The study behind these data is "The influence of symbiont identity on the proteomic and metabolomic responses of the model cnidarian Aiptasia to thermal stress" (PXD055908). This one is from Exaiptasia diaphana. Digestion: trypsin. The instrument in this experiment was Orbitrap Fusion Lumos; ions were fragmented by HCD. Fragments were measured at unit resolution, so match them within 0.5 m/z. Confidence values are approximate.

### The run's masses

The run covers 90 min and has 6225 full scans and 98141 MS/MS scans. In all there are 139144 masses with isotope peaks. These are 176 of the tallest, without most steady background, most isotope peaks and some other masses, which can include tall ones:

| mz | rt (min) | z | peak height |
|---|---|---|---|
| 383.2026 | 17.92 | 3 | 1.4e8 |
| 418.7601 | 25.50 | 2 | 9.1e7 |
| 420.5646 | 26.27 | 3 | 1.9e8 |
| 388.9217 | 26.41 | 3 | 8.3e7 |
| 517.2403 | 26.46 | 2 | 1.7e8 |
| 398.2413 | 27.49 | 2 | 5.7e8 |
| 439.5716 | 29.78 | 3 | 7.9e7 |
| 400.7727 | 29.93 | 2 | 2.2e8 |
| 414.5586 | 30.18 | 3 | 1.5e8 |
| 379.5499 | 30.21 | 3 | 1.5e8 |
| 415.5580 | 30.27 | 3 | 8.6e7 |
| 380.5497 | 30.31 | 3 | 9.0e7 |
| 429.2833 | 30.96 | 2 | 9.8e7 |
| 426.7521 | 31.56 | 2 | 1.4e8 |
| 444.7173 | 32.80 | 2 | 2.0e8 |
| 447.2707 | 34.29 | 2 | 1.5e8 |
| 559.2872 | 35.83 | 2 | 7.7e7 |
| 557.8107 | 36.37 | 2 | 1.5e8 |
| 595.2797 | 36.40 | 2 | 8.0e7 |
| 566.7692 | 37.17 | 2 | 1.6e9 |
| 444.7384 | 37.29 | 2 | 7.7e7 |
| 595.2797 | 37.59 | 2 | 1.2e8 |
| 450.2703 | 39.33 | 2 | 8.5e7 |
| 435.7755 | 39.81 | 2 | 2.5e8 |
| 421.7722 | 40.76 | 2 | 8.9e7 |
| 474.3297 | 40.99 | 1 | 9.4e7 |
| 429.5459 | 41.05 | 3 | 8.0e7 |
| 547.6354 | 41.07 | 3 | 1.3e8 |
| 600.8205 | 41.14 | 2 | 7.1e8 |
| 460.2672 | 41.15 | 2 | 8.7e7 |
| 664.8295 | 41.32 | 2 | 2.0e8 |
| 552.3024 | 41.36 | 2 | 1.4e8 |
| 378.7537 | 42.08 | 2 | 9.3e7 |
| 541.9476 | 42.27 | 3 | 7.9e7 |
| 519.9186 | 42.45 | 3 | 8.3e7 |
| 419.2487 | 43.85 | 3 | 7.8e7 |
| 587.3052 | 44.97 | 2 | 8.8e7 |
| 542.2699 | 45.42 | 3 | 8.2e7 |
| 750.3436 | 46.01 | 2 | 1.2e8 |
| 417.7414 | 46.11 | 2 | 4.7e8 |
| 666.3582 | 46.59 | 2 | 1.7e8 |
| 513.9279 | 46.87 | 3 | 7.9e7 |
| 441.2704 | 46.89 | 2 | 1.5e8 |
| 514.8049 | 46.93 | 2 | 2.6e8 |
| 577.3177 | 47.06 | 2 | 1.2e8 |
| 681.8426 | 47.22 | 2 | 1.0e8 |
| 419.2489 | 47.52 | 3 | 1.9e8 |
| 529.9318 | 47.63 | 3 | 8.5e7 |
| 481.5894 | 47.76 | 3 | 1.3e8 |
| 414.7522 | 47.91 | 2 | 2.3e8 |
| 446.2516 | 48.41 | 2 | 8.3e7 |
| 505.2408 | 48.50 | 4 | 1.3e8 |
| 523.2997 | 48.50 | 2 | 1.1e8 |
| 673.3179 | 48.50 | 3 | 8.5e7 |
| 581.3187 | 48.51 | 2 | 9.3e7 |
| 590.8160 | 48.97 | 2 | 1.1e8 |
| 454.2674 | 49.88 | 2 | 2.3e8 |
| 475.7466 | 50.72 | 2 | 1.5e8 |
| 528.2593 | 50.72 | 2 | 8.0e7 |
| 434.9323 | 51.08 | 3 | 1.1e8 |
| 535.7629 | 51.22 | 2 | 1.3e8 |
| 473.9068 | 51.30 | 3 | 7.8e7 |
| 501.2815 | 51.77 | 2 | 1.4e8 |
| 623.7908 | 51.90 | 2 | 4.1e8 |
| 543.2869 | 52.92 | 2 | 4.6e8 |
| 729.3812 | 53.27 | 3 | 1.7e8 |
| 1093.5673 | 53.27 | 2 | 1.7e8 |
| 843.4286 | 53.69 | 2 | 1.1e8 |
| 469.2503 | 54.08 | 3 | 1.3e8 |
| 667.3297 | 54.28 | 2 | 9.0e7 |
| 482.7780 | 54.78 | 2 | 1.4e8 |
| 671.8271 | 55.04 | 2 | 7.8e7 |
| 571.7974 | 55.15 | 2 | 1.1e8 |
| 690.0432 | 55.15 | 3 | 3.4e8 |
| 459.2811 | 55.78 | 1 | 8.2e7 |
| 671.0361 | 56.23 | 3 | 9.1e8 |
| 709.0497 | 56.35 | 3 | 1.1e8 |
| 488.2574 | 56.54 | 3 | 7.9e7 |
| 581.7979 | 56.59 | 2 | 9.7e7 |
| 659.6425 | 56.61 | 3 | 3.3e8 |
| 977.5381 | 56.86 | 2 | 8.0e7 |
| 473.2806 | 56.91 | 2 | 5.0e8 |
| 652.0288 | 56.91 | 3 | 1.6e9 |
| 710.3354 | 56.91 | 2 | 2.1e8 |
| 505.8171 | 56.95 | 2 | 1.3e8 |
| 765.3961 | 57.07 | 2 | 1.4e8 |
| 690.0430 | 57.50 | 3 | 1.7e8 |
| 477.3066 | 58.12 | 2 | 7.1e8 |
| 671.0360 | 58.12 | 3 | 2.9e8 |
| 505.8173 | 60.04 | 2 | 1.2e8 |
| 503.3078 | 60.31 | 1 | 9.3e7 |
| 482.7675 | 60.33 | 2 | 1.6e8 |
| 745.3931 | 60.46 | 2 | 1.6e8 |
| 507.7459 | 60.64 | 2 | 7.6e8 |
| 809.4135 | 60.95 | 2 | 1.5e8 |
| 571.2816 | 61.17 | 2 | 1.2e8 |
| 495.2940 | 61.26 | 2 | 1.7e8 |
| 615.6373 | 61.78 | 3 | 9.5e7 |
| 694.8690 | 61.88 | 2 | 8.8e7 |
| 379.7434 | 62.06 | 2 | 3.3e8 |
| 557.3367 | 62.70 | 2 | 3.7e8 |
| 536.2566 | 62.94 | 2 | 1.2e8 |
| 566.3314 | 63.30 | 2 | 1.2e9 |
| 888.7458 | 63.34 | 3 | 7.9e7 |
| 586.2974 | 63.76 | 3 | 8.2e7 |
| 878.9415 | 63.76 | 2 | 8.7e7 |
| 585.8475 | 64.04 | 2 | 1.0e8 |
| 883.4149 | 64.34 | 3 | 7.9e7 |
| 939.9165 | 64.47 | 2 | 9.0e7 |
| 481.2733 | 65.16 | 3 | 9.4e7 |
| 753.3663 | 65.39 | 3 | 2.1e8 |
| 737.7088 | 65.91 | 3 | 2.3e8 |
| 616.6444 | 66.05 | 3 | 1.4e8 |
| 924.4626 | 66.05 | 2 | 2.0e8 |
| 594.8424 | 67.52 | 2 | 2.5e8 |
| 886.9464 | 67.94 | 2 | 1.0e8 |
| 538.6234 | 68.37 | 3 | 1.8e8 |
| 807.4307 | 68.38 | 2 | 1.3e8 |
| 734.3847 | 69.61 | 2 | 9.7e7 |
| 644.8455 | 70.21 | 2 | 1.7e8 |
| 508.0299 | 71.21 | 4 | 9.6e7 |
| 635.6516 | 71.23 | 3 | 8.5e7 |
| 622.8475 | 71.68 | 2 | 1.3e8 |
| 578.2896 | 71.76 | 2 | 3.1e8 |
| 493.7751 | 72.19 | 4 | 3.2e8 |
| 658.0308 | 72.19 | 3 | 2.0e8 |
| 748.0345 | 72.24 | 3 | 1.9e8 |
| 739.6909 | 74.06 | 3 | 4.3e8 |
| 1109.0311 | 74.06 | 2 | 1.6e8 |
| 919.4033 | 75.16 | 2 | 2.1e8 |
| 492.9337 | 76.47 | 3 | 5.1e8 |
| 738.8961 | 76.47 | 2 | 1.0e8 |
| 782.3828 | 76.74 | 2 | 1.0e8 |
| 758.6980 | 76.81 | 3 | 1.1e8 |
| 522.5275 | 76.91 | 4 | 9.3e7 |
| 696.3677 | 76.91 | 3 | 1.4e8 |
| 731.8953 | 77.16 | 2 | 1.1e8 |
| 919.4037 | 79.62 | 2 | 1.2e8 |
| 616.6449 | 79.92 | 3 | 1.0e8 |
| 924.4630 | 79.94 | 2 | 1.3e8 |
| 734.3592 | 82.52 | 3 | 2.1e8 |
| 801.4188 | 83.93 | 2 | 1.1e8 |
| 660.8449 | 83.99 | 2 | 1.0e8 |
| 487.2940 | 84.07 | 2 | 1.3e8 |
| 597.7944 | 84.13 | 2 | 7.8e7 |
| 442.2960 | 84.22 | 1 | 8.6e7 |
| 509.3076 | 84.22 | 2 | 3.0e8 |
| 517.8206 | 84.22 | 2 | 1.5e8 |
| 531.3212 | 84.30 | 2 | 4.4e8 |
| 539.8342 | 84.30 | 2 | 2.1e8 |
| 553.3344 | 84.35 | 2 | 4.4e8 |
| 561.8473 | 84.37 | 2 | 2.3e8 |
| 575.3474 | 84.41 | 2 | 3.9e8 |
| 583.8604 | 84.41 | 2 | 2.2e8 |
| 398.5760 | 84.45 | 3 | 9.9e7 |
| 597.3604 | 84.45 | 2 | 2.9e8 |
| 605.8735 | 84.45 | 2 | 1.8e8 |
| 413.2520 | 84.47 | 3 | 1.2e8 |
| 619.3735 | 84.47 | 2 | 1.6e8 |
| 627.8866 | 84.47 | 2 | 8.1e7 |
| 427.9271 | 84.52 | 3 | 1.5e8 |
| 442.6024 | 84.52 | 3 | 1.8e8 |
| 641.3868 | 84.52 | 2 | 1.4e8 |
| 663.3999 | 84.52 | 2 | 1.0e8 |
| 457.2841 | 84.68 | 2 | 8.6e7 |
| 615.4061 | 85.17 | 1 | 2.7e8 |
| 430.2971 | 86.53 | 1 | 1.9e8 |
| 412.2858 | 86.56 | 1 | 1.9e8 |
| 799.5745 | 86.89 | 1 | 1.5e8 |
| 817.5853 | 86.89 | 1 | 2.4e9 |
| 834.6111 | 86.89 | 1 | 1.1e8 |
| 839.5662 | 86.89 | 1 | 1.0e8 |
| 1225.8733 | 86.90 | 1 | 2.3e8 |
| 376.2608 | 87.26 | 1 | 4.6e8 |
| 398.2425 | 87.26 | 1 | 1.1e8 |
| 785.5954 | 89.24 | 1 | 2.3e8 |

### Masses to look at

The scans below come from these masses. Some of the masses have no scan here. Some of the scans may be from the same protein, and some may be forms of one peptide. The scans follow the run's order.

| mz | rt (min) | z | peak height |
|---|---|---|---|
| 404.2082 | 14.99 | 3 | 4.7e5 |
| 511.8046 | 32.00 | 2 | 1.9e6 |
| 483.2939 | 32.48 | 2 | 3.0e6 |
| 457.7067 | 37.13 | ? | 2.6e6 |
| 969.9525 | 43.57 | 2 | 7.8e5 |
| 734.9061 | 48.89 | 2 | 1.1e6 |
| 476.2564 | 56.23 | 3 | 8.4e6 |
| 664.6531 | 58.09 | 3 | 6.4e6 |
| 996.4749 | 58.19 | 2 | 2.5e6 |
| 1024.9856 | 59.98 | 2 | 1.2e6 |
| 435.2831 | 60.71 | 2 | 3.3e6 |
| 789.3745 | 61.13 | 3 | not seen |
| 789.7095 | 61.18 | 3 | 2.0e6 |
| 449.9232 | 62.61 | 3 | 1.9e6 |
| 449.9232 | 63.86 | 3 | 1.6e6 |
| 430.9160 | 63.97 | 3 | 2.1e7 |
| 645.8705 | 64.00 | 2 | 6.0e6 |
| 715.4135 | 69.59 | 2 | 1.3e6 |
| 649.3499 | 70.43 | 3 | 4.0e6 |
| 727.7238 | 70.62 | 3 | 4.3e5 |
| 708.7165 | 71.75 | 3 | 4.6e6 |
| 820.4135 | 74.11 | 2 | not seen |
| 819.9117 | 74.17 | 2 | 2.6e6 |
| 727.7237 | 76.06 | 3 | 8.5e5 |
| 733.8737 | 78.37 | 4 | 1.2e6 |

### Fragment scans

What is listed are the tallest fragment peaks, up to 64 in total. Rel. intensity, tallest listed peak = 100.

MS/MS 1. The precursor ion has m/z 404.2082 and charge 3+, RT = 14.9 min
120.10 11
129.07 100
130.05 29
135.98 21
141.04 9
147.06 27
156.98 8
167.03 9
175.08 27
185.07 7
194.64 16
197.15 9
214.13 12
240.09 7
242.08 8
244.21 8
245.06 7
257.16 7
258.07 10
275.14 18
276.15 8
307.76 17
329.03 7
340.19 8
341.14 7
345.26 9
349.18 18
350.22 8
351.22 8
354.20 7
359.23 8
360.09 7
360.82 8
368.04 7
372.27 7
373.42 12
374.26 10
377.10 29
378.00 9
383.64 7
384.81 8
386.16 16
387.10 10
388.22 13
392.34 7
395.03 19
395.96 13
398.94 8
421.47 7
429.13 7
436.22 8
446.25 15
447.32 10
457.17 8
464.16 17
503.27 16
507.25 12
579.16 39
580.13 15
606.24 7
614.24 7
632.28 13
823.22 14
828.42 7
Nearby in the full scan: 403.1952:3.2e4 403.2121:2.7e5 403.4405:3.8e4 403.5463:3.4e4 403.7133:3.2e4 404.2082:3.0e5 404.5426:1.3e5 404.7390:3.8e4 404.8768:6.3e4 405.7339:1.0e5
Ranking: {"RGYSDEDIKK": "99%"}
From: Dipeptidase (A0A913X2F6)
Interpreted peaks: 129.07 a1 or y1-H2O | 135.98 imm(Y) | 147.06 y1 | 194.64 y3++ | 214.13 b2 | 257.16 y2-H2O | 258.07 y2-NH3 | 275.14 y2 | 349.18 a3 | 377.10 b3 | 378.00 b3 13C | 388.22 y3 | 446.25 b4-H2O | 464.16 b4 | 503.27 y4 | 579.16 b5 | 580.13 b5 13C | 614.24 y5-H2O | 632.28 y5 | 823.22 b7

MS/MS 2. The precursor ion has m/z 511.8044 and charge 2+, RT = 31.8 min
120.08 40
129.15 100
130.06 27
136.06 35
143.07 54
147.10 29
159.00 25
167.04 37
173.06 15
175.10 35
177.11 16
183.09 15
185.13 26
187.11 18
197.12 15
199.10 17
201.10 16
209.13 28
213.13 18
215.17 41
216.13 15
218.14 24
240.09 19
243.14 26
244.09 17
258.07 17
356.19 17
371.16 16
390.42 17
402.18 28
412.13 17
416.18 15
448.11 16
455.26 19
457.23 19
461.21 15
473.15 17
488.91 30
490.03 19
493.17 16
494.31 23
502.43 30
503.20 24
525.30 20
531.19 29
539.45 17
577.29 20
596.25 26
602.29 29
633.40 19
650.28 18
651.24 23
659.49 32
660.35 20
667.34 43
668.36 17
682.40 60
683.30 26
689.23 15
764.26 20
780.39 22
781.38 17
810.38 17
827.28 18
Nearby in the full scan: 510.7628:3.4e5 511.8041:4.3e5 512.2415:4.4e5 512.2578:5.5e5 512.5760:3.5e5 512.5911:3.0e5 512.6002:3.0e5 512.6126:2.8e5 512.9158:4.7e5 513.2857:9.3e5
Ranking: {"ELIAAIH[+57.0215]AK": "70%", "anything else": "30%"}
From: Aminotransferase class V domain-containing protein (A0A913Y9N0), if the peptide is right
Interpreted peaks: 129.15 y1-H2O | 147.10 y1 | 201.10 y2-NH3 | 215.17 a2 | 218.14 y2 | 243.14 b2 | 356.19 b3 | 412.13 y3 | 525.30 y4 | 596.25 y5 | 667.34 y6 | 668.36 y6 13C | 780.39 y7

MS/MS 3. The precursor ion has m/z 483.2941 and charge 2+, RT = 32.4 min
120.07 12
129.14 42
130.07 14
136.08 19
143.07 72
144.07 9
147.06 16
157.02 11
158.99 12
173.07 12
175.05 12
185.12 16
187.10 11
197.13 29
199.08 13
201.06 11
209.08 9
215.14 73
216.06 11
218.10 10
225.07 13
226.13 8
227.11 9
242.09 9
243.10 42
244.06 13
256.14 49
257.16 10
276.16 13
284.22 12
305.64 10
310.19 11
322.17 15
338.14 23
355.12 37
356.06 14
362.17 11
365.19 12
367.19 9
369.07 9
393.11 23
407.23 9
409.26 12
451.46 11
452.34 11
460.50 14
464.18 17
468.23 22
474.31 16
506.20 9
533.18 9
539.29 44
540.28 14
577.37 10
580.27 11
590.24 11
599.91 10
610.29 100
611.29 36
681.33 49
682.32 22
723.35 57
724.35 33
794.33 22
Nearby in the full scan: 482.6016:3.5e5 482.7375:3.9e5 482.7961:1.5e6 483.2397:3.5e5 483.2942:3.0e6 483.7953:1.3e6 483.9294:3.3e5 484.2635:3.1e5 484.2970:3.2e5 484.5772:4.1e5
Ranking: {"ELIAAIHAK": "99%"}
From: Aminotransferase class V domain-containing protein (A0A913Y9N0)
Interpreted peaks: 129.14 y1-H2O | 147.06 y1 | 201.06 y2-NH3 | 215.14 a2 | 218.10 y2 | 225.07 b2-H2O | 243.10 b2 | 305.64 y6++ | 338.14 b3-H2O or y3-NH3 | 355.12 y3 | 362.17 y7++ | 468.23 y4 | 474.31 prec-H2O++ | 539.29 y5 | 540.28 y5 13C | 610.29 y6 | 723.35 y7 | 724.35 y7 13C

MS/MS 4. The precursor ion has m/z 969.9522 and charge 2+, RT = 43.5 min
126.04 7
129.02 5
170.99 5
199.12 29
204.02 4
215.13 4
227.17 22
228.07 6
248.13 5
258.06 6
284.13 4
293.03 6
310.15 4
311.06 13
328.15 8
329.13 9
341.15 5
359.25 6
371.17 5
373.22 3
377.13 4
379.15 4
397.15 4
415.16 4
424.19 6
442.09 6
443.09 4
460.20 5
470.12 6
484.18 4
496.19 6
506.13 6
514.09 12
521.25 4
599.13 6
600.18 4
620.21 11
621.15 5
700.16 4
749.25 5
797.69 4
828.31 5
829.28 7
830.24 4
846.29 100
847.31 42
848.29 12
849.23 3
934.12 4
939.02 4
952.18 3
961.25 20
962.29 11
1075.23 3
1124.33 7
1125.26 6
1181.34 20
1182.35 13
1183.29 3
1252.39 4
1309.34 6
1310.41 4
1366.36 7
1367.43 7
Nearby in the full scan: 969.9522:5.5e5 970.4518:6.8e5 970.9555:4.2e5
Ranking: {"LITSSAGGAGYDPENEETK": "99%"}
From: BTB domain-containing protein (A0A913YLY9)
Interpreted peaks: 129.02 y1-H2O | 199.12 a2 | 227.17 b2 | 248.13 y2 | 310.15 b3-H2O | 311.06 b3-NH3 | 328.15 b3 | 377.13 y3 | 397.15 b4-H2O | 415.16 b4 | 484.18 b5-H2O | 506.13 y4 | 620.21 y5 | 621.15 y5 13C | 749.25 y6 | 828.31 y7-H2O | 829.28 y7-NH3 | 830.24 y7-NH3 13C | 846.29 y7 | 847.31 y7 13C | 1124.33 y9 | 1125.26 y9 13C | 1181.34 y10 | 1182.35 y10 13C | 1252.39 y11

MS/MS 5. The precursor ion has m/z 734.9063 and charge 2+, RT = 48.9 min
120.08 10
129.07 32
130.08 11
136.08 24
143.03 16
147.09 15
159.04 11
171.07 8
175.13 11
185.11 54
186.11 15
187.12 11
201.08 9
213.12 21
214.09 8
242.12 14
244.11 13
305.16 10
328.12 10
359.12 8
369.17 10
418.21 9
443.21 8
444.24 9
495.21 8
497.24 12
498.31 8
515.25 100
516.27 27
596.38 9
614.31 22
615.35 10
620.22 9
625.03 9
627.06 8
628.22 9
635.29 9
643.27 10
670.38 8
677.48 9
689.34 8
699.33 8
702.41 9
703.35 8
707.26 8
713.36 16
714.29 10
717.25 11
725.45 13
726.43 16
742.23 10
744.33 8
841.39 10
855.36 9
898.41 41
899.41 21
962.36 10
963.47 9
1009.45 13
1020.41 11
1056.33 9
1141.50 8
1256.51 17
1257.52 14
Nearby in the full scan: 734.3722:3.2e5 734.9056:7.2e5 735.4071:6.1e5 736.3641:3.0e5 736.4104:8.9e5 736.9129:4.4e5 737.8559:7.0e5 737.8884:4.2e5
Ranking: {"VIDDQGQVVPLGTK": "99%"}
From: Acyl-CoA synthetase (A0A913XDE8)
Interpreted peaks: 129.07 y1-H2O | 147.09 y1 | 185.11 a2 | 213.12 b2 | 305.16 y3 | 328.12 b3 | 418.21 y4 | 443.21 b4 | 497.24 y5-H2O | 515.25 y5 | 516.27 y5 13C | 614.31 y6 | 615.35 y6 13C | 628.22 b6 | 713.36 y7 | 841.39 y8 | 855.36 b8 | 898.41 y9 | 899.41 y9 13C | 1009.45 y10-NH3 | 1141.50 y11 | 1256.51 y12 | 1257.52 y12 13C

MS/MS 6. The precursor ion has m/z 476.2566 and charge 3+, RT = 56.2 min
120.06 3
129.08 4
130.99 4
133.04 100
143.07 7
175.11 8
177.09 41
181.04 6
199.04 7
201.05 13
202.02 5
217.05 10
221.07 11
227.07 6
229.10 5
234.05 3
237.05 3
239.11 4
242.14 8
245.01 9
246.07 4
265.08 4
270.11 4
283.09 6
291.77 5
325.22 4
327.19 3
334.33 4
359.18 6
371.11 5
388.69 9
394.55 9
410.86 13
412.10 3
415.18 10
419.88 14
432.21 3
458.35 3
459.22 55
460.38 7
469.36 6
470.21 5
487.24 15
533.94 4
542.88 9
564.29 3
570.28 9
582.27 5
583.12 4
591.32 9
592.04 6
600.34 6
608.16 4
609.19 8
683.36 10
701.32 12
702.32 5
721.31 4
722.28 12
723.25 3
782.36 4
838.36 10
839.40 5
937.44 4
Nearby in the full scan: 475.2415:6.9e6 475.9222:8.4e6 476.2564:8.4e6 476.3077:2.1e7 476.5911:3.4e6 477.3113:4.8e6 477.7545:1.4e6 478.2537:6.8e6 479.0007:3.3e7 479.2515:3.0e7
Ranking: {"EDPFVHTIQIAR at M+1": "99%"}
From: Aminotransferase class V domain-containing protein (A0A913Y9N0)
Interpreted peaks: 120.06 imm(F) | 175.11 y1 | 217.05 a2 | 227.07 b2-H2O | 229.10 y2-NH3 | 245.01 b2 | 359.18 y3 | 394.55 y10+++ | 410.86 y7-H2O++ | 419.88 y7++ | 487.24 y4 | 542.88 y9++ | 570.28 b5-H2O | 600.34 y5 | 683.36 y6-H2O | 701.32 y6 | 702.32 y6 13C | 838.36 y7 | 839.40 y7 13C | 937.44 y8

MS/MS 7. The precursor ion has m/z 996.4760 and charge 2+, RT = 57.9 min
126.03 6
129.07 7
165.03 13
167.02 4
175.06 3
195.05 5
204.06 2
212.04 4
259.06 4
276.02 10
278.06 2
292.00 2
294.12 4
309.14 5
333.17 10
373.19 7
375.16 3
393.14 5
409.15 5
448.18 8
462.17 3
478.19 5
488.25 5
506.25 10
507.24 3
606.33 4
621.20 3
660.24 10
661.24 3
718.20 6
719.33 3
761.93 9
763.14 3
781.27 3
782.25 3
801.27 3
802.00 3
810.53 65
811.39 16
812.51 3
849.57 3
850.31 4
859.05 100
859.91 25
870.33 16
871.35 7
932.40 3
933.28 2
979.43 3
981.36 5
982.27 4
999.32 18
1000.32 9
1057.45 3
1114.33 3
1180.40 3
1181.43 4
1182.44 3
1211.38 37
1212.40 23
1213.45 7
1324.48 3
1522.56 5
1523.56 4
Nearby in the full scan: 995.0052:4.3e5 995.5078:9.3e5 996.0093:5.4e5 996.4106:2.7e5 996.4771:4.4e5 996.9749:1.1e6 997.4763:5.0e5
Ranking: {"M[+15.9949]QPPPTLPDEPLPDDASR": "99%"}
From: Aminotransferase class V domain-containing protein (A0A913Y9N0)
Interpreted peaks: 175.06 y1 | 259.06 b2-NH3 | 276.02 b2 | 333.17 y3 | 373.19 b3 | 448.18 y4 | 606.33 y11++ | 660.24 y6 | 661.24 y6 13C | 761.93 y14++ | 781.27 b7 | 810.53 y15++ | 859.05 y16++ | 870.33 y8 | 871.35 y8 13C | 981.36 y9-H2O | 982.27 y9-H2O 13C | 999.32 y9 | 1000.32 y9 13C | 1211.38 y11 | 1212.40 y11 13C

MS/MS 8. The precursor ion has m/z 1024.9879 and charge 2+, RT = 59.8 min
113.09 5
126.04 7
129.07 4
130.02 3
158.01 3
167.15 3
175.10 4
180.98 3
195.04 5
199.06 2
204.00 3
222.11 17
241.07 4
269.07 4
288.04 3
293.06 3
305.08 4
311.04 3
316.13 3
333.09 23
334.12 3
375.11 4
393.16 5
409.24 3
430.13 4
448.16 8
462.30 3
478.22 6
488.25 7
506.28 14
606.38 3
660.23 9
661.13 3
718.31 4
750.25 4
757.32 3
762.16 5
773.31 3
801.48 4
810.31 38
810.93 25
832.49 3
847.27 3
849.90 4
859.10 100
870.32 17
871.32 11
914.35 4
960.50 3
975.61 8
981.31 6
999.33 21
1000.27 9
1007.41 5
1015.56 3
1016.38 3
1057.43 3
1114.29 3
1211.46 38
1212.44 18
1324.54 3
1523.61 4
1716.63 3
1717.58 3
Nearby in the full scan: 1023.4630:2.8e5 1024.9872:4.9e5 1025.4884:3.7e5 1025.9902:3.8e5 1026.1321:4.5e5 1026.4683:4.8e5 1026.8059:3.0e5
Against scan 7, the neutral mass is about 57.02 Da heavier. Shared peaks include scan 7's y1, y4, y6, y8, y9, y11 and y16++.
Ranking: {"[+57.0215]-M[+15.9949]QPPPTLPDEPLPDDASR": "75%", "anything else": "25%"}
From: Aminotransferase class V domain-containing protein (A0A913Y9N0), if the peptide is right
Interpreted peaks: 158.01 y1-NH3 | 175.10 y1 | 305.08 a2 | 333.09 y3 or b2 | 448.16 y4 | 660.23 y6 | 661.13 y6 13C | 773.31 y7 | 810.31 y15++ or a7 | 859.10 y16++ | 870.32 y8 | 871.32 y8 13C | 981.31 y9-H2O | 999.33 y9 | 1000.27 y9 13C | 1114.29 y10 | 1211.46 y11 | 1212.44 y11 13C | 1324.54 y12

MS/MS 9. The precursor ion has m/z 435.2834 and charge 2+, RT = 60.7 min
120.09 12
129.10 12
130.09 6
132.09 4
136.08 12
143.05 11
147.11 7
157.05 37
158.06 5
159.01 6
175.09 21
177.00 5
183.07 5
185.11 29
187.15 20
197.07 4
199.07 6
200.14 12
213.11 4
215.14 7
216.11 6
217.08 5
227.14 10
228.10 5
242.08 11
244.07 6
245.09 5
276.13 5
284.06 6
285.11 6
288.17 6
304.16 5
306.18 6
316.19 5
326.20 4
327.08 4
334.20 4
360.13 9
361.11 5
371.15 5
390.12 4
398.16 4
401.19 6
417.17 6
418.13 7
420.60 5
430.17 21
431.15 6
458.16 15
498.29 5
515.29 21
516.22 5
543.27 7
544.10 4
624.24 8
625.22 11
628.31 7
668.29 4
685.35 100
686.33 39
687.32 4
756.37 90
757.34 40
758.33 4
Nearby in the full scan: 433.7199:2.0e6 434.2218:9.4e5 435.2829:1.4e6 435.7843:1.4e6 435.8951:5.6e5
Ranking: {"IAGLNLIR": "95%"}
From: Dipeptidase (A0A913X2F6)
Interpreted peaks: 157.05 a2 or y1-H2O | 175.09 y1 | 185.11 b2 | 242.08 b3 | 288.17 y2 | 401.19 y3 | 498.29 y4-NH3 | 515.29 y4 | 516.22 y4 13C | 628.31 y5 | 685.35 y6 | 686.33 y6 13C | 756.37 y7 | 757.34 y7 13C

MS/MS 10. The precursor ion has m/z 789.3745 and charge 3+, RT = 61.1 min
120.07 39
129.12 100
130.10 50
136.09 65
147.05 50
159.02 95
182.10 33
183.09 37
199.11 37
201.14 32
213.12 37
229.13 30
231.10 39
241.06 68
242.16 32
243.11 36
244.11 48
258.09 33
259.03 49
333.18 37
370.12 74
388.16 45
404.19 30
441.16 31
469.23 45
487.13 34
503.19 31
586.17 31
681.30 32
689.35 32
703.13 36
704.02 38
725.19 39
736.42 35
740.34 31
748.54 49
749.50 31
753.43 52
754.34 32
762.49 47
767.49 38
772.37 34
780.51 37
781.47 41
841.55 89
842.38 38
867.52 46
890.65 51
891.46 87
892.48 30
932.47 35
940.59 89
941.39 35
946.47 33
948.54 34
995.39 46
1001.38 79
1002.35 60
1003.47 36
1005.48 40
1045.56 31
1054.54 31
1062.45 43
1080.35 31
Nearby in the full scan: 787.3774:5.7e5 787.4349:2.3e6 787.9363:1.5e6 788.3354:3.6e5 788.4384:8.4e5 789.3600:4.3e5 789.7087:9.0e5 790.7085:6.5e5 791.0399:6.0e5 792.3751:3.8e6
Ranking: {"EEEVVVWNENHPTNGEVAWK": "99%"}
From: Aminotransferase class V domain-containing protein (A0A913Y9N0)
Interpreted peaks: 147.05 y1 | 159.02 imm(W) | 231.10 a2 | 259.03 b2 | 333.18 y2 | 388.16 b3 | 404.19 y3 | 487.13 b4 | 503.19 y4 | 586.17 b5 | 689.35 y6 | 748.54 y13++ | 841.55 y14++ | 932.47 b16++ | 940.59 y16++ | 1001.38 y9 | 1002.35 y9 13C | 1054.54 y18++

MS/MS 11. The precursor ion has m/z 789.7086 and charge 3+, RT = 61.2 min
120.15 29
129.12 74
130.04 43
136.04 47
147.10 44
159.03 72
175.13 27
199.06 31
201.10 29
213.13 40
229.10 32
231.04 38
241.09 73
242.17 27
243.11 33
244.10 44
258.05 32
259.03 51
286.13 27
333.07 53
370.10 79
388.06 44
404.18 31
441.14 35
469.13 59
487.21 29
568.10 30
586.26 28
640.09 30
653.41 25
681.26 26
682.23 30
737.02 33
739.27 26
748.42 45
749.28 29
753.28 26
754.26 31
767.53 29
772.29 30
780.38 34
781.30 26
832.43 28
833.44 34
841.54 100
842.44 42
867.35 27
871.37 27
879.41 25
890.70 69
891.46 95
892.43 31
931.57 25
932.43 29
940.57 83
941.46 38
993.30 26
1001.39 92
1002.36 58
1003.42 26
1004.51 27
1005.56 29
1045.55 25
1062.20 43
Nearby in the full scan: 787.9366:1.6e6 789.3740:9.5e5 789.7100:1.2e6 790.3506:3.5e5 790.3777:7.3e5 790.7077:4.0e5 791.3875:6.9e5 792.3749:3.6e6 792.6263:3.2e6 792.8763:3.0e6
Ranking: {"EEEVVVWNENHPTNGEVAWK at M+1": "99%"}
From: Aminotransferase class V domain-containing protein (A0A913Y9N0)
Interpreted peaks: 129.12 y1-H2O | 147.10 y1 | 159.03 imm(W) | 231.04 a2 | 259.03 b2 | 333.07 y2 | 388.06 b3 | 404.18 y3 | 487.21 b4 | 586.26 b5 | 739.27 y13-H2O++ | 748.42 y13++ | 832.43 y14-H2O++ | 841.54 y14++ | 871.37 b7 | 890.70 y15++ | 931.57 y16-H2O++ | 932.43 b16++ | 940.57 y16++ | 1001.39 y9 | 1002.36 y9 13C | 1045.55 y18-H2O++

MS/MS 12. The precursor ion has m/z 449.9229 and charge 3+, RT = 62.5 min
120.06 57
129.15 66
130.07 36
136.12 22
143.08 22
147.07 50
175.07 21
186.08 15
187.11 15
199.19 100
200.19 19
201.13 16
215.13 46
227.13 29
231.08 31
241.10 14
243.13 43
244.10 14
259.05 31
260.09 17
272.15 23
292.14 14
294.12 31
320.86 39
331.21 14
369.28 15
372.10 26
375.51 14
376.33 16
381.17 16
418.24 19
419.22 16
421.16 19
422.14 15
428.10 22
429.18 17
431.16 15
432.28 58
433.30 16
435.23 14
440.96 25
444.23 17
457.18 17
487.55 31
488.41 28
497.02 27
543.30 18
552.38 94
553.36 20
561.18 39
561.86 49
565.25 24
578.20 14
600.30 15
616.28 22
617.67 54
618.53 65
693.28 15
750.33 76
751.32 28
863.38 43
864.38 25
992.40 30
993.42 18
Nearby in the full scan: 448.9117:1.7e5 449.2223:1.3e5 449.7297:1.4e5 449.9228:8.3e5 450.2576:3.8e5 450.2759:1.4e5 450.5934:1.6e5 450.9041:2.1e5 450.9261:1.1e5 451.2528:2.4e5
Ranking: {"LLEELGKD[+57.0215]VFK": "70%", "anything else": "30%"}
From: Aminotransferase class V domain-containing protein (A0A913Y9N0), if the peptide is right
Interpreted peaks: 120.06 imm(F) | 147.07 y1 | 199.19 a2 | 227.13 b2 | 294.12 y2 | 375.51 y6++ | 432.28 y7++ | 457.18 a4 | 497.02 y8++ | 561.18 y9++ | 565.25 y4 | 617.67 y10++ | 693.28 y5 | 750.33 y6 | 751.32 y6 13C | 863.38 y7 | 864.38 y7 13C | 992.40 y8 | 993.42 y8 13C

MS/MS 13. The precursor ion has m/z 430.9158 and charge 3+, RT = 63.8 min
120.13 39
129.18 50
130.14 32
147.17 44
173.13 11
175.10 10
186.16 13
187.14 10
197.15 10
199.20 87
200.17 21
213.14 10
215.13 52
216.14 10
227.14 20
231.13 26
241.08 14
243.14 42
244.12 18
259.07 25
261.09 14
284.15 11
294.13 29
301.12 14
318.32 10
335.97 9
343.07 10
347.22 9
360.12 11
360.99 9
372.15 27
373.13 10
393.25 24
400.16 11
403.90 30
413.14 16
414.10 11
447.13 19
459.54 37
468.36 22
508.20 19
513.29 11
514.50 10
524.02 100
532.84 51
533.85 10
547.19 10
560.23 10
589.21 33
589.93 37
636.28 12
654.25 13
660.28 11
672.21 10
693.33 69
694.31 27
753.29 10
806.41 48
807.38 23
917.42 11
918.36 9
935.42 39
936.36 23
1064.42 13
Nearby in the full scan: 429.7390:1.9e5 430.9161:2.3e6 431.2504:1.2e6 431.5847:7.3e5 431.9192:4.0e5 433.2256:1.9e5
Ranking: {"LLEELGKDVFK": "99%"}
From: Aminotransferase class V domain-containing protein (A0A913Y9N0)
Interpreted peaks: 120.13 imm(F) | 147.17 y1 | 197.15 y3++ | 199.20 a2 | 227.14 b2 | 294.13 y2 | 347.22 y6++ | 393.25 y3 | 403.90 y7++ | 468.36 y8++ | 508.20 y4 | 532.84 y9++ | 589.21 y10++ | 636.28 y5 | 693.33 y6 | 694.31 y6 13C | 806.41 y7 | 807.38 y7 13C | 917.42 y8-H2O | 935.42 y8 | 936.36 y8 13C | 1064.42 y9

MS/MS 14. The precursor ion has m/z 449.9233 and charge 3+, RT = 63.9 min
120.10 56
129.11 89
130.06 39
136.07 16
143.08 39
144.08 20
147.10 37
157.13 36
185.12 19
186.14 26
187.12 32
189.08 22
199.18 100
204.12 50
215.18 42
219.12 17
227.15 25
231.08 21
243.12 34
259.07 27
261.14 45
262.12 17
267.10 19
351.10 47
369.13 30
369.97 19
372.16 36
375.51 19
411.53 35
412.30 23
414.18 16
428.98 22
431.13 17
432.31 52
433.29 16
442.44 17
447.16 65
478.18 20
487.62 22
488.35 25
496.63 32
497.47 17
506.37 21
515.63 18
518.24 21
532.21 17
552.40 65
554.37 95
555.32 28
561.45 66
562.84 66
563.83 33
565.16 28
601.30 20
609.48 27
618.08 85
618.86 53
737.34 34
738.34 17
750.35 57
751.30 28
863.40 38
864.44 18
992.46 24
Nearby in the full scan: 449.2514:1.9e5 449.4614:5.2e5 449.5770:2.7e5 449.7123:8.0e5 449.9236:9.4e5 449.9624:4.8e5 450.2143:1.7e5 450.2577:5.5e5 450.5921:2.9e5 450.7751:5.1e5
Ranking: {"LLEELGKD[+57.0215]VFK": "45%", "LLEELGKDVFK[+57.0215]": "5%", "anything else": "50%"}
The peaks do not settle the modification site.
From: Aminotransferase class V domain-containing protein (A0A913Y9N0), if the peptide is right
Interpreted peaks, taking the likeliest candidate: 120.10 imm(F) | 129.11 y1-H2O | 147.10 y1 | 199.18 a2 | 227.15 b2 | 432.31 y7++ | 478.18 b8++ | 496.63 y8++ | 561.45 y9++ | 565.16 y4 | 601.30 b10++ | 618.08 y10++ | 750.35 y6 | 751.30 y6 13C | 863.40 y7 | 864.44 y7 13C | 992.46 y8

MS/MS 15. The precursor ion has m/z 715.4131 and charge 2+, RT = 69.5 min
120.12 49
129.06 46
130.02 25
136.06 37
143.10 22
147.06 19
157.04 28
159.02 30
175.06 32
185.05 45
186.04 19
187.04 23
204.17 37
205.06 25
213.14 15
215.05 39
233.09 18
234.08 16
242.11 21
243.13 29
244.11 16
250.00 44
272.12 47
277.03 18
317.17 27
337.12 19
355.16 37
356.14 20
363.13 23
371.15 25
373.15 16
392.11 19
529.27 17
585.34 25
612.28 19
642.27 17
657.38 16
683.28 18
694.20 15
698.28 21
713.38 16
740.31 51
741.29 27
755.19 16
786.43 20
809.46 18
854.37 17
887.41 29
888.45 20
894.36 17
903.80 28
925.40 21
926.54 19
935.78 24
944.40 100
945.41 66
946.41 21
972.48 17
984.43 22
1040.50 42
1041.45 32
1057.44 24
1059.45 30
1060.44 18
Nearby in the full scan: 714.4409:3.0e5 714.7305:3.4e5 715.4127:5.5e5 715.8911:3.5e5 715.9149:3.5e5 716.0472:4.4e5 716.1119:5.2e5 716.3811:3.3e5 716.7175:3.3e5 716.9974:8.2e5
Ranking: {"AISTLGFGAQIVPR": "99%"}
From: Acyl-CoA synthetase (A0A913XDE8)
Interpreted peaks: 120.12 imm(F) | 157.04 a2 or y1-H2O | 175.06 y1 | 185.05 b2 | 272.12 y2 or b3 | 355.16 b4-H2O | 371.15 y3 | 373.15 b4 | 529.27 y10++ | 612.28 y5 | 683.28 y6 | 740.31 y7 | 741.29 y7 13C | 887.41 y8 | 888.45 y8 13C | 944.40 y9 | 945.41 y9 13C | 1040.50 y10-NH3 | 1041.45 y10-NH3 13C | 1057.44 y10 | 1059.45 b11 | 1060.44 b11 13C

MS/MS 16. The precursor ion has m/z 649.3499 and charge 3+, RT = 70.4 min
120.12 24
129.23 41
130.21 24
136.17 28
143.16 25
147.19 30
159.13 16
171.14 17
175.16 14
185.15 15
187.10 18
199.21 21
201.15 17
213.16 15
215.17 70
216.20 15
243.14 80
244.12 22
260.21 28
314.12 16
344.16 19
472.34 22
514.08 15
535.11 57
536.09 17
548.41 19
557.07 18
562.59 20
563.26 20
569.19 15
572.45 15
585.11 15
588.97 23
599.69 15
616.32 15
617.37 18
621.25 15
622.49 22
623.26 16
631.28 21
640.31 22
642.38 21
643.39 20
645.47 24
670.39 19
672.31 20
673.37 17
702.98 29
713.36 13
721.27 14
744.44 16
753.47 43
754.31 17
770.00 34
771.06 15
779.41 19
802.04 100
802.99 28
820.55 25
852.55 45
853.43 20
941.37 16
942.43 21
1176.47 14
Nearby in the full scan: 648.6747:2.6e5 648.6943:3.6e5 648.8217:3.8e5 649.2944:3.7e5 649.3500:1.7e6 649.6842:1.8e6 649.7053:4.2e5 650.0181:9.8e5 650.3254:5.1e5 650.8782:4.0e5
Ranking: {"IETPTDLSM[+15.9949]YHGILVIK": "99%"}
From: Aminotransferase class V domain-containing protein (A0A913Y9N0)
Interpreted peaks: 129.23 y1-H2O | 136.17 imm(Y) | 147.19 y1 | 215.17 a2 | 243.14 b2 | 260.21 y2 | 344.16 b3 | 472.34 y4 | 535.11 y14+++ | 588.97 y10++ | 642.38 y6 | 645.47 y11++ | 672.31 b12-H2O++ | 702.98 y12++ | 753.47 y13++ | 779.41 y7 | 802.04 y14++ | 852.55 y15++

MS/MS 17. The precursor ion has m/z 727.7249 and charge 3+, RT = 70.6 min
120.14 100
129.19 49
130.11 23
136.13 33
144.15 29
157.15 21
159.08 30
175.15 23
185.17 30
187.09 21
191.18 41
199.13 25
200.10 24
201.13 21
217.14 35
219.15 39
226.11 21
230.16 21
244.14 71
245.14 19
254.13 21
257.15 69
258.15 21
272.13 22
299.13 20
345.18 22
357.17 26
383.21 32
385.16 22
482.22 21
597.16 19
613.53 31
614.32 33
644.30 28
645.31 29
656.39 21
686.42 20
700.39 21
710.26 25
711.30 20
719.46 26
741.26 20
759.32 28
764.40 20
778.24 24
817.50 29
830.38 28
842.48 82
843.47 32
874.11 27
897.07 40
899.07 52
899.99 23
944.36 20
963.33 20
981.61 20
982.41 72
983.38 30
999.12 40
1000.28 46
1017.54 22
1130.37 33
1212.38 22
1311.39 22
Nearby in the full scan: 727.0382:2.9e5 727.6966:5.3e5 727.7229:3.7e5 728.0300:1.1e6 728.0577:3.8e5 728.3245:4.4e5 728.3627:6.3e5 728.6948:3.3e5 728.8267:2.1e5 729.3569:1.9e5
Ranking: {"IASLIGVEGGHAIDSSLD[+57.0215]TLR": "35%", "IASLIGVEGGHAID[+57.0215]SSLDTLR": "25%", "IASLIGVE[+57.0215]GGHAIDSSLDTLR": "5%", "anything else": "35%"}
The peaks do not settle the modification site.
From: Dipeptidase (A0A913X2F6), if the peptide is right
Interpreted peaks, taking the likeliest candidate: 157.15 a2 or y1-H2O | 175.15 y1 | 185.17 b2 | 244.14 a3 | 254.13 b3-H2O | 272.13 b3 | 385.16 b4 | 482.22 y8++ | 656.39 y5-H2O | 764.40 y14++ | 830.38 y7-H2O | 842.48 y16++ | 897.07 b18++ | 899.07 y17++ | 963.33 y8 | 999.12 y19++

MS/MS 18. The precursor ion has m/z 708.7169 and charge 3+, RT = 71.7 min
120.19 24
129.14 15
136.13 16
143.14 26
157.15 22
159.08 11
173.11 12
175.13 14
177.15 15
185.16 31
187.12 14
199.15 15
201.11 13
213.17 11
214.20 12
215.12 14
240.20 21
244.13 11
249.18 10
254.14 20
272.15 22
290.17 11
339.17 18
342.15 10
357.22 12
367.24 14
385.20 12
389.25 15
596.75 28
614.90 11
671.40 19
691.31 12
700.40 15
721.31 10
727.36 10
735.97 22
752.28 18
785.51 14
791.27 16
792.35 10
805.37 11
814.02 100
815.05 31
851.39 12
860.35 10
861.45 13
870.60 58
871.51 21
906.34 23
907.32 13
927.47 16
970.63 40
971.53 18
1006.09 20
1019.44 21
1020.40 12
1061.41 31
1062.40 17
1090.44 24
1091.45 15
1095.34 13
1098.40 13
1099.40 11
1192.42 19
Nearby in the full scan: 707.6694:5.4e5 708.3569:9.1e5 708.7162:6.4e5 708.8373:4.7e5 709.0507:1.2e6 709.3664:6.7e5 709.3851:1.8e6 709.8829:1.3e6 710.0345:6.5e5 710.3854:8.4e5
Ranking: {"IASLIGVEGGHAIDSSLDTLR": "99%"}
From: Dipeptidase (A0A913X2F6)
Interpreted peaks: 157.15 a2 or y1-H2O | 175.13 y1 | 185.16 b2 | 244.13 a3 | 254.14 b3-H2O | 272.15 b3 | 357.22 a4 | 367.24 b4-H2O | 385.20 b4 | 389.25 y3 | 671.40 y13++ | 735.97 y14++ | 785.51 y15++ | 791.27 y7 | 792.35 y7 13C | 814.02 y16++ | 870.60 y17++ | 906.34 y8 | 907.32 y8 13C | 970.63 y19++ | 1006.09 y20++ | 1019.44 y9 | 1020.40 y9 13C | 1090.44 y10 | 1091.45 y10 13C

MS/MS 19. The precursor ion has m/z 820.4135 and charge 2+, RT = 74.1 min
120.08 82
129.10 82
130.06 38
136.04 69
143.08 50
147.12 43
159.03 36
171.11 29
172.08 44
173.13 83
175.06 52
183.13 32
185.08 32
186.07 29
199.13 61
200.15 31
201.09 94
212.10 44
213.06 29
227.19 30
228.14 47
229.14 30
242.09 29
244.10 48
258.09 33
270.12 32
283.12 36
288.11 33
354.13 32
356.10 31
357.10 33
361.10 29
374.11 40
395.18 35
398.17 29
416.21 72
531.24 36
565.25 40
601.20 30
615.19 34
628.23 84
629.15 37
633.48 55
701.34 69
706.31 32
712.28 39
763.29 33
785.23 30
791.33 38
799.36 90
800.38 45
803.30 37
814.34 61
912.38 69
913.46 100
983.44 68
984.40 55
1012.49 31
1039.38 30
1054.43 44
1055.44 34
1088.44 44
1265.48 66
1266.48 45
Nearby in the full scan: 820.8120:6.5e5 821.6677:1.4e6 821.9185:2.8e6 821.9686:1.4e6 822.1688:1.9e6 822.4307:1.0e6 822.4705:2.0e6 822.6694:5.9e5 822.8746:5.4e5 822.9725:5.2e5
Ranking: {"NGSDPNAAISFGLTFK at M+1": "99%"}
From: Aminotransferase class V domain-containing protein (A0A913Y9N0)
Interpreted peaks: 120.08 imm(F) | 147.12 y1 | 172.08 b2 | 242.09 b3-NH3 | 374.11 b4 | 395.18 y3 | 565.25 y5 | 633.48 y12++ | 712.28 y6 | 799.36 y7 | 800.38 y7 13C | 912.38 y8 | 983.44 y9 | 1054.43 y10 | 1055.44 y10 13C | 1265.48 y12 | 1266.48 y12 13C

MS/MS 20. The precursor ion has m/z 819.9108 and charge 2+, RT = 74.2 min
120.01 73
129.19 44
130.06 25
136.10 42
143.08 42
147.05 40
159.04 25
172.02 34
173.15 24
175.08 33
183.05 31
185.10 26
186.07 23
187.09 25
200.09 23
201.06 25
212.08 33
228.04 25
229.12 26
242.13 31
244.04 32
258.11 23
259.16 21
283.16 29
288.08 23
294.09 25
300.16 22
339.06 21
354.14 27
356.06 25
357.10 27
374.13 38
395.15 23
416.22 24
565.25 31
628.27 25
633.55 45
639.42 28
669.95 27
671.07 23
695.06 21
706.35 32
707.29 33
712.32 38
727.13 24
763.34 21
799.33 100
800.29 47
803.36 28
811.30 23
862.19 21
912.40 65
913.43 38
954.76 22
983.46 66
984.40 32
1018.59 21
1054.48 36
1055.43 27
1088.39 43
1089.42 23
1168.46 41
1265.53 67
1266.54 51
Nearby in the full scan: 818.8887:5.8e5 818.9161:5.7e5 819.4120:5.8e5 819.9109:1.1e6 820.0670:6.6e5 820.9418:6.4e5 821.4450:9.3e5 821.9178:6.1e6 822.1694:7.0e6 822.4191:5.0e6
Ranking: {"NGSDPNAAISFGLTFK": "99%"}
From: Aminotransferase class V domain-containing protein (A0A913Y9N0)
Interpreted peaks: 120.01 imm(F) | 147.05 y1 | 172.02 b2 | 294.09 y2 | 356.06 b4-H2O | 357.10 b4-NH3 | 374.13 b4 | 395.15 y3 | 565.25 y5 | 628.27 a7 | 633.55 y12++ | 712.32 y6 | 727.13 b8 | 763.34 y15++ | 799.33 y7 | 800.29 y7 13C | 912.40 y8 | 913.43 y8 13C | 983.46 y9 | 984.40 y9 13C | 1054.48 y10 | 1055.43 y10 13C | 1168.46 y11 | 1265.53 y12 | 1266.54 y12 13C

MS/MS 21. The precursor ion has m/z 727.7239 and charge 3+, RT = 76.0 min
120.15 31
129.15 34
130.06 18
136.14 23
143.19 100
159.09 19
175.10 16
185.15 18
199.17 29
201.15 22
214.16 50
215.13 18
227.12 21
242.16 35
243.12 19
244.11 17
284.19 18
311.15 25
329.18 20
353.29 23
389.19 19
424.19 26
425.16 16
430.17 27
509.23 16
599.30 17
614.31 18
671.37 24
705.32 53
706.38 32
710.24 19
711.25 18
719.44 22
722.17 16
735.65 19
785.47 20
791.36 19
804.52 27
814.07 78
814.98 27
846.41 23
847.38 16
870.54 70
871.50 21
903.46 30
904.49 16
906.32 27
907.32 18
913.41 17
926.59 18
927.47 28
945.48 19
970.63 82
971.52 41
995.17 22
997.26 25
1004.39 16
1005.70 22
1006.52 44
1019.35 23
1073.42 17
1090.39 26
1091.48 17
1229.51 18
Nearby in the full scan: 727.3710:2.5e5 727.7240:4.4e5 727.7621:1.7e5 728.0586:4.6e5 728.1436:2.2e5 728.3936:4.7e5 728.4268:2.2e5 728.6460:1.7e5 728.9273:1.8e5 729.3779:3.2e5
Compared with scan 18, this peptide measures about 57.02 Da heavier. Recurring here: scan 18's y10, y13++, y14++, y15++, y16++, y17++, y19++ and y20++. Shifted by that mass: that scan's b2 to 242.16, b3 to 329.18.
Ranking: {"[+57.0215]-IASLIGVEGGHAIDSSLDTLR": "75%", "anything else": "25%"}
From: Dipeptidase (A0A913X2F6), if the peptide is right
Interpreted peaks: 143.19 a1 | 175.10 y1 | 214.16 a2 | 242.16 b2 | 311.15 b3-H2O | 329.18 b3 | 389.19 y3 | 424.19 b4-H2O | 599.30 y5-H2O | 614.31 y11++ | 671.37 y13++ | 735.65 y14++ | 785.47 y15++ | 791.36 y7 | 814.07 y16++ | 870.54 y17++ | 906.32 y8 | 907.32 y8 13C | 927.47 y18++ | 970.63 y19++ | 1004.39 b20++ | 1006.52 y20++ | 1019.35 y9 | 1073.42 b11-H2O or y10-NH3 | 1090.39 y10

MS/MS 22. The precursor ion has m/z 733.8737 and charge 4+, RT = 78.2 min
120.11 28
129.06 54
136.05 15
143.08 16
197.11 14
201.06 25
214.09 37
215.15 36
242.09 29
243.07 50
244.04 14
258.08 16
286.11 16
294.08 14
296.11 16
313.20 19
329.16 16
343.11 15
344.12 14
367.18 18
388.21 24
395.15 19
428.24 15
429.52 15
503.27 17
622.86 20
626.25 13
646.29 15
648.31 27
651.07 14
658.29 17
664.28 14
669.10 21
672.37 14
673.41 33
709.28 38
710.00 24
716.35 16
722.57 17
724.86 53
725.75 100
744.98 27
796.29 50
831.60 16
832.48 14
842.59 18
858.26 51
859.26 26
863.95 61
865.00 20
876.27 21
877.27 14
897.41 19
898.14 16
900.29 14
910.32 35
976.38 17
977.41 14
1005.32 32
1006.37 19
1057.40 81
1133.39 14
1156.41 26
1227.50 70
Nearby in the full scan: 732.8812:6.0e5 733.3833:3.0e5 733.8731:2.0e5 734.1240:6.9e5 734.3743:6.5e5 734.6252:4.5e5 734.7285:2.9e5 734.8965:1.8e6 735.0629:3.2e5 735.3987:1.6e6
Relative to scan 16, the neutral mass is about 986.44 Da heavier. Shared peaks include that scan's b2. Moved by the same mass, divided by the ion's charge: scan 16's y1 to 1133.39 (y10 here), y14+++ to 863.95 (y23+++ here).
Ranking: {"IETPTDLSM[+15.9949]YHGILVIKFPDEEPSGK": "90%"}
From: Aminotransferase class V domain-containing protein (A0A913Y9N0)
Interpreted peaks: 120.11 imm(F) | 129.06 y1-H2O | 136.05 imm(Y) | 243.07 b2 | 388.21 y4 | 646.29 y6 | 673.41 y12++ | 724.86 b19+++ | 831.60 y22+++ | 858.26 y8 | 859.26 y8 13C | 863.95 y23+++ | 900.29 b16++ | 976.38 a9 | 1005.32 y9 | 1006.37 y9 13C | 1133.39 y10

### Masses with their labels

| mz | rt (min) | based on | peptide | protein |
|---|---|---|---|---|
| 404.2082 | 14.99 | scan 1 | RGYSDEDIKK | Dipeptidase (A0A913X2F6) |
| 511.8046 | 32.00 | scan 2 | ELIAAIH[+57.0215]AK (uncertain) | Aminotransferase class V domain-containing protein (A0A913Y9N0), if the peptide is right |
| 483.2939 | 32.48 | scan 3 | ELIAAIHAK | Aminotransferase class V domain-containing protein (A0A913Y9N0) |
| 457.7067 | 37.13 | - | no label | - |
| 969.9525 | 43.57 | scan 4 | LITSSAGGAGYDPENEETK | BTB domain-containing protein (A0A913YLY9) |
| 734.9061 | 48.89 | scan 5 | VIDDQGQVVPLGTK | Acyl-CoA synthetase (A0A913XDE8) |
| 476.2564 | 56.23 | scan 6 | EDPFVHTIQIAR at M+1 | Aminotransferase class V domain-containing protein (A0A913Y9N0) |
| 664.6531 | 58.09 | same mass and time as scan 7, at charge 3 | M[+15.9949]QPPPTLPDEPLPDDASR | Aminotransferase class V domain-containing protein (A0A913Y9N0) |
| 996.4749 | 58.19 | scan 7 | M[+15.9949]QPPPTLPDEPLPDDASR | Aminotransferase class V domain-containing protein (A0A913Y9N0) |
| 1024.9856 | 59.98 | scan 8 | [+57.0215]-M[+15.9949]QPPPTLPDEPLPDDASR (uncertain) | Aminotransferase class V domain-containing protein (A0A913Y9N0), if the peptide is right |
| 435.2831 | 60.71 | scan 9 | IAGLNLIR | Dipeptidase (A0A913X2F6) |
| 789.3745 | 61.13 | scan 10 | EEEVVVWNENHPTNGEVAWK | Aminotransferase class V domain-containing protein (A0A913Y9N0) |
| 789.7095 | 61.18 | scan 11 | EEEVVVWNENHPTNGEVAWK at M+1 | Aminotransferase class V domain-containing protein (A0A913Y9N0) |
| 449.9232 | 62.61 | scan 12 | LLEELGKD[+57.0215]VFK (uncertain) | Aminotransferase class V domain-containing protein (A0A913Y9N0), if the peptide is right |
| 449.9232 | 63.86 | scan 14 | LLEELGKD[+57.0215]VFK (only a guess) | Aminotransferase class V domain-containing protein (A0A913Y9N0), if the peptide is right |
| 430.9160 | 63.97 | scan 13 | LLEELGKDVFK | Aminotransferase class V domain-containing protein (A0A913Y9N0) |
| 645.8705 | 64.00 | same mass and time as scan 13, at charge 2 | LLEELGKDVFK | Aminotransferase class V domain-containing protein (A0A913Y9N0) |
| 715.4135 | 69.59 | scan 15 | AISTLGFGAQIVPR | Acyl-CoA synthetase (A0A913XDE8) |
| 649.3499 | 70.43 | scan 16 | IETPTDLSM[+15.9949]YHGILVIK | Aminotransferase class V domain-containing protein (A0A913Y9N0) |
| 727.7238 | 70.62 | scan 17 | IASLIGVEGGHAIDSSLD[+57.0215]TLR (only a guess) | Dipeptidase (A0A913X2F6), if the peptide is right |
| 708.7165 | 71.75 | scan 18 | IASLIGVEGGHAIDSSLDTLR | Dipeptidase (A0A913X2F6) |
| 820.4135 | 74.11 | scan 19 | NGSDPNAAISFGLTFK at M+1 | Aminotransferase class V domain-containing protein (A0A913Y9N0) |
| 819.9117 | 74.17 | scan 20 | NGSDPNAAISFGLTFK | Aminotransferase class V domain-containing protein (A0A913Y9N0) |
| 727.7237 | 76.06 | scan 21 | [+57.0215]-IASLIGVEGGHAIDSSLDTLR (uncertain) | Dipeptidase (A0A913X2F6), if the peptide is right |
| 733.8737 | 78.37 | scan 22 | IETPTDLSM[+15.9949]YHGILVIKFPDEEPSGK | Aminotransferase class V domain-containing protein (A0A913Y9N0) |

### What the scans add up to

- Scans 1, 9 and 18: 3 peptides of Dipeptidase (A0A913X2F6). These scans cover residues 155-175 and 348-365 of its 402 residues. Scans 17 and 21 may belong here too.
- Scans 3, 6, 7, 10, 11, 13, 16, 19, 20 and 22: 8 peptides of Aminotransferase class V domain-containing protein (A0A913Y9N0). These scans cover residues 105-116, 135-150, 152-171, 228-236, 303-320 and 368-404 of its 475 residues. Scans 2, 8, 12 and 14 may belong here too.
- Scans 5 and 15: 2 peptides of Acyl-CoA synthetase (A0A913XDE8). These scans cover residues 323-336 and 392-405 of its 568 residues.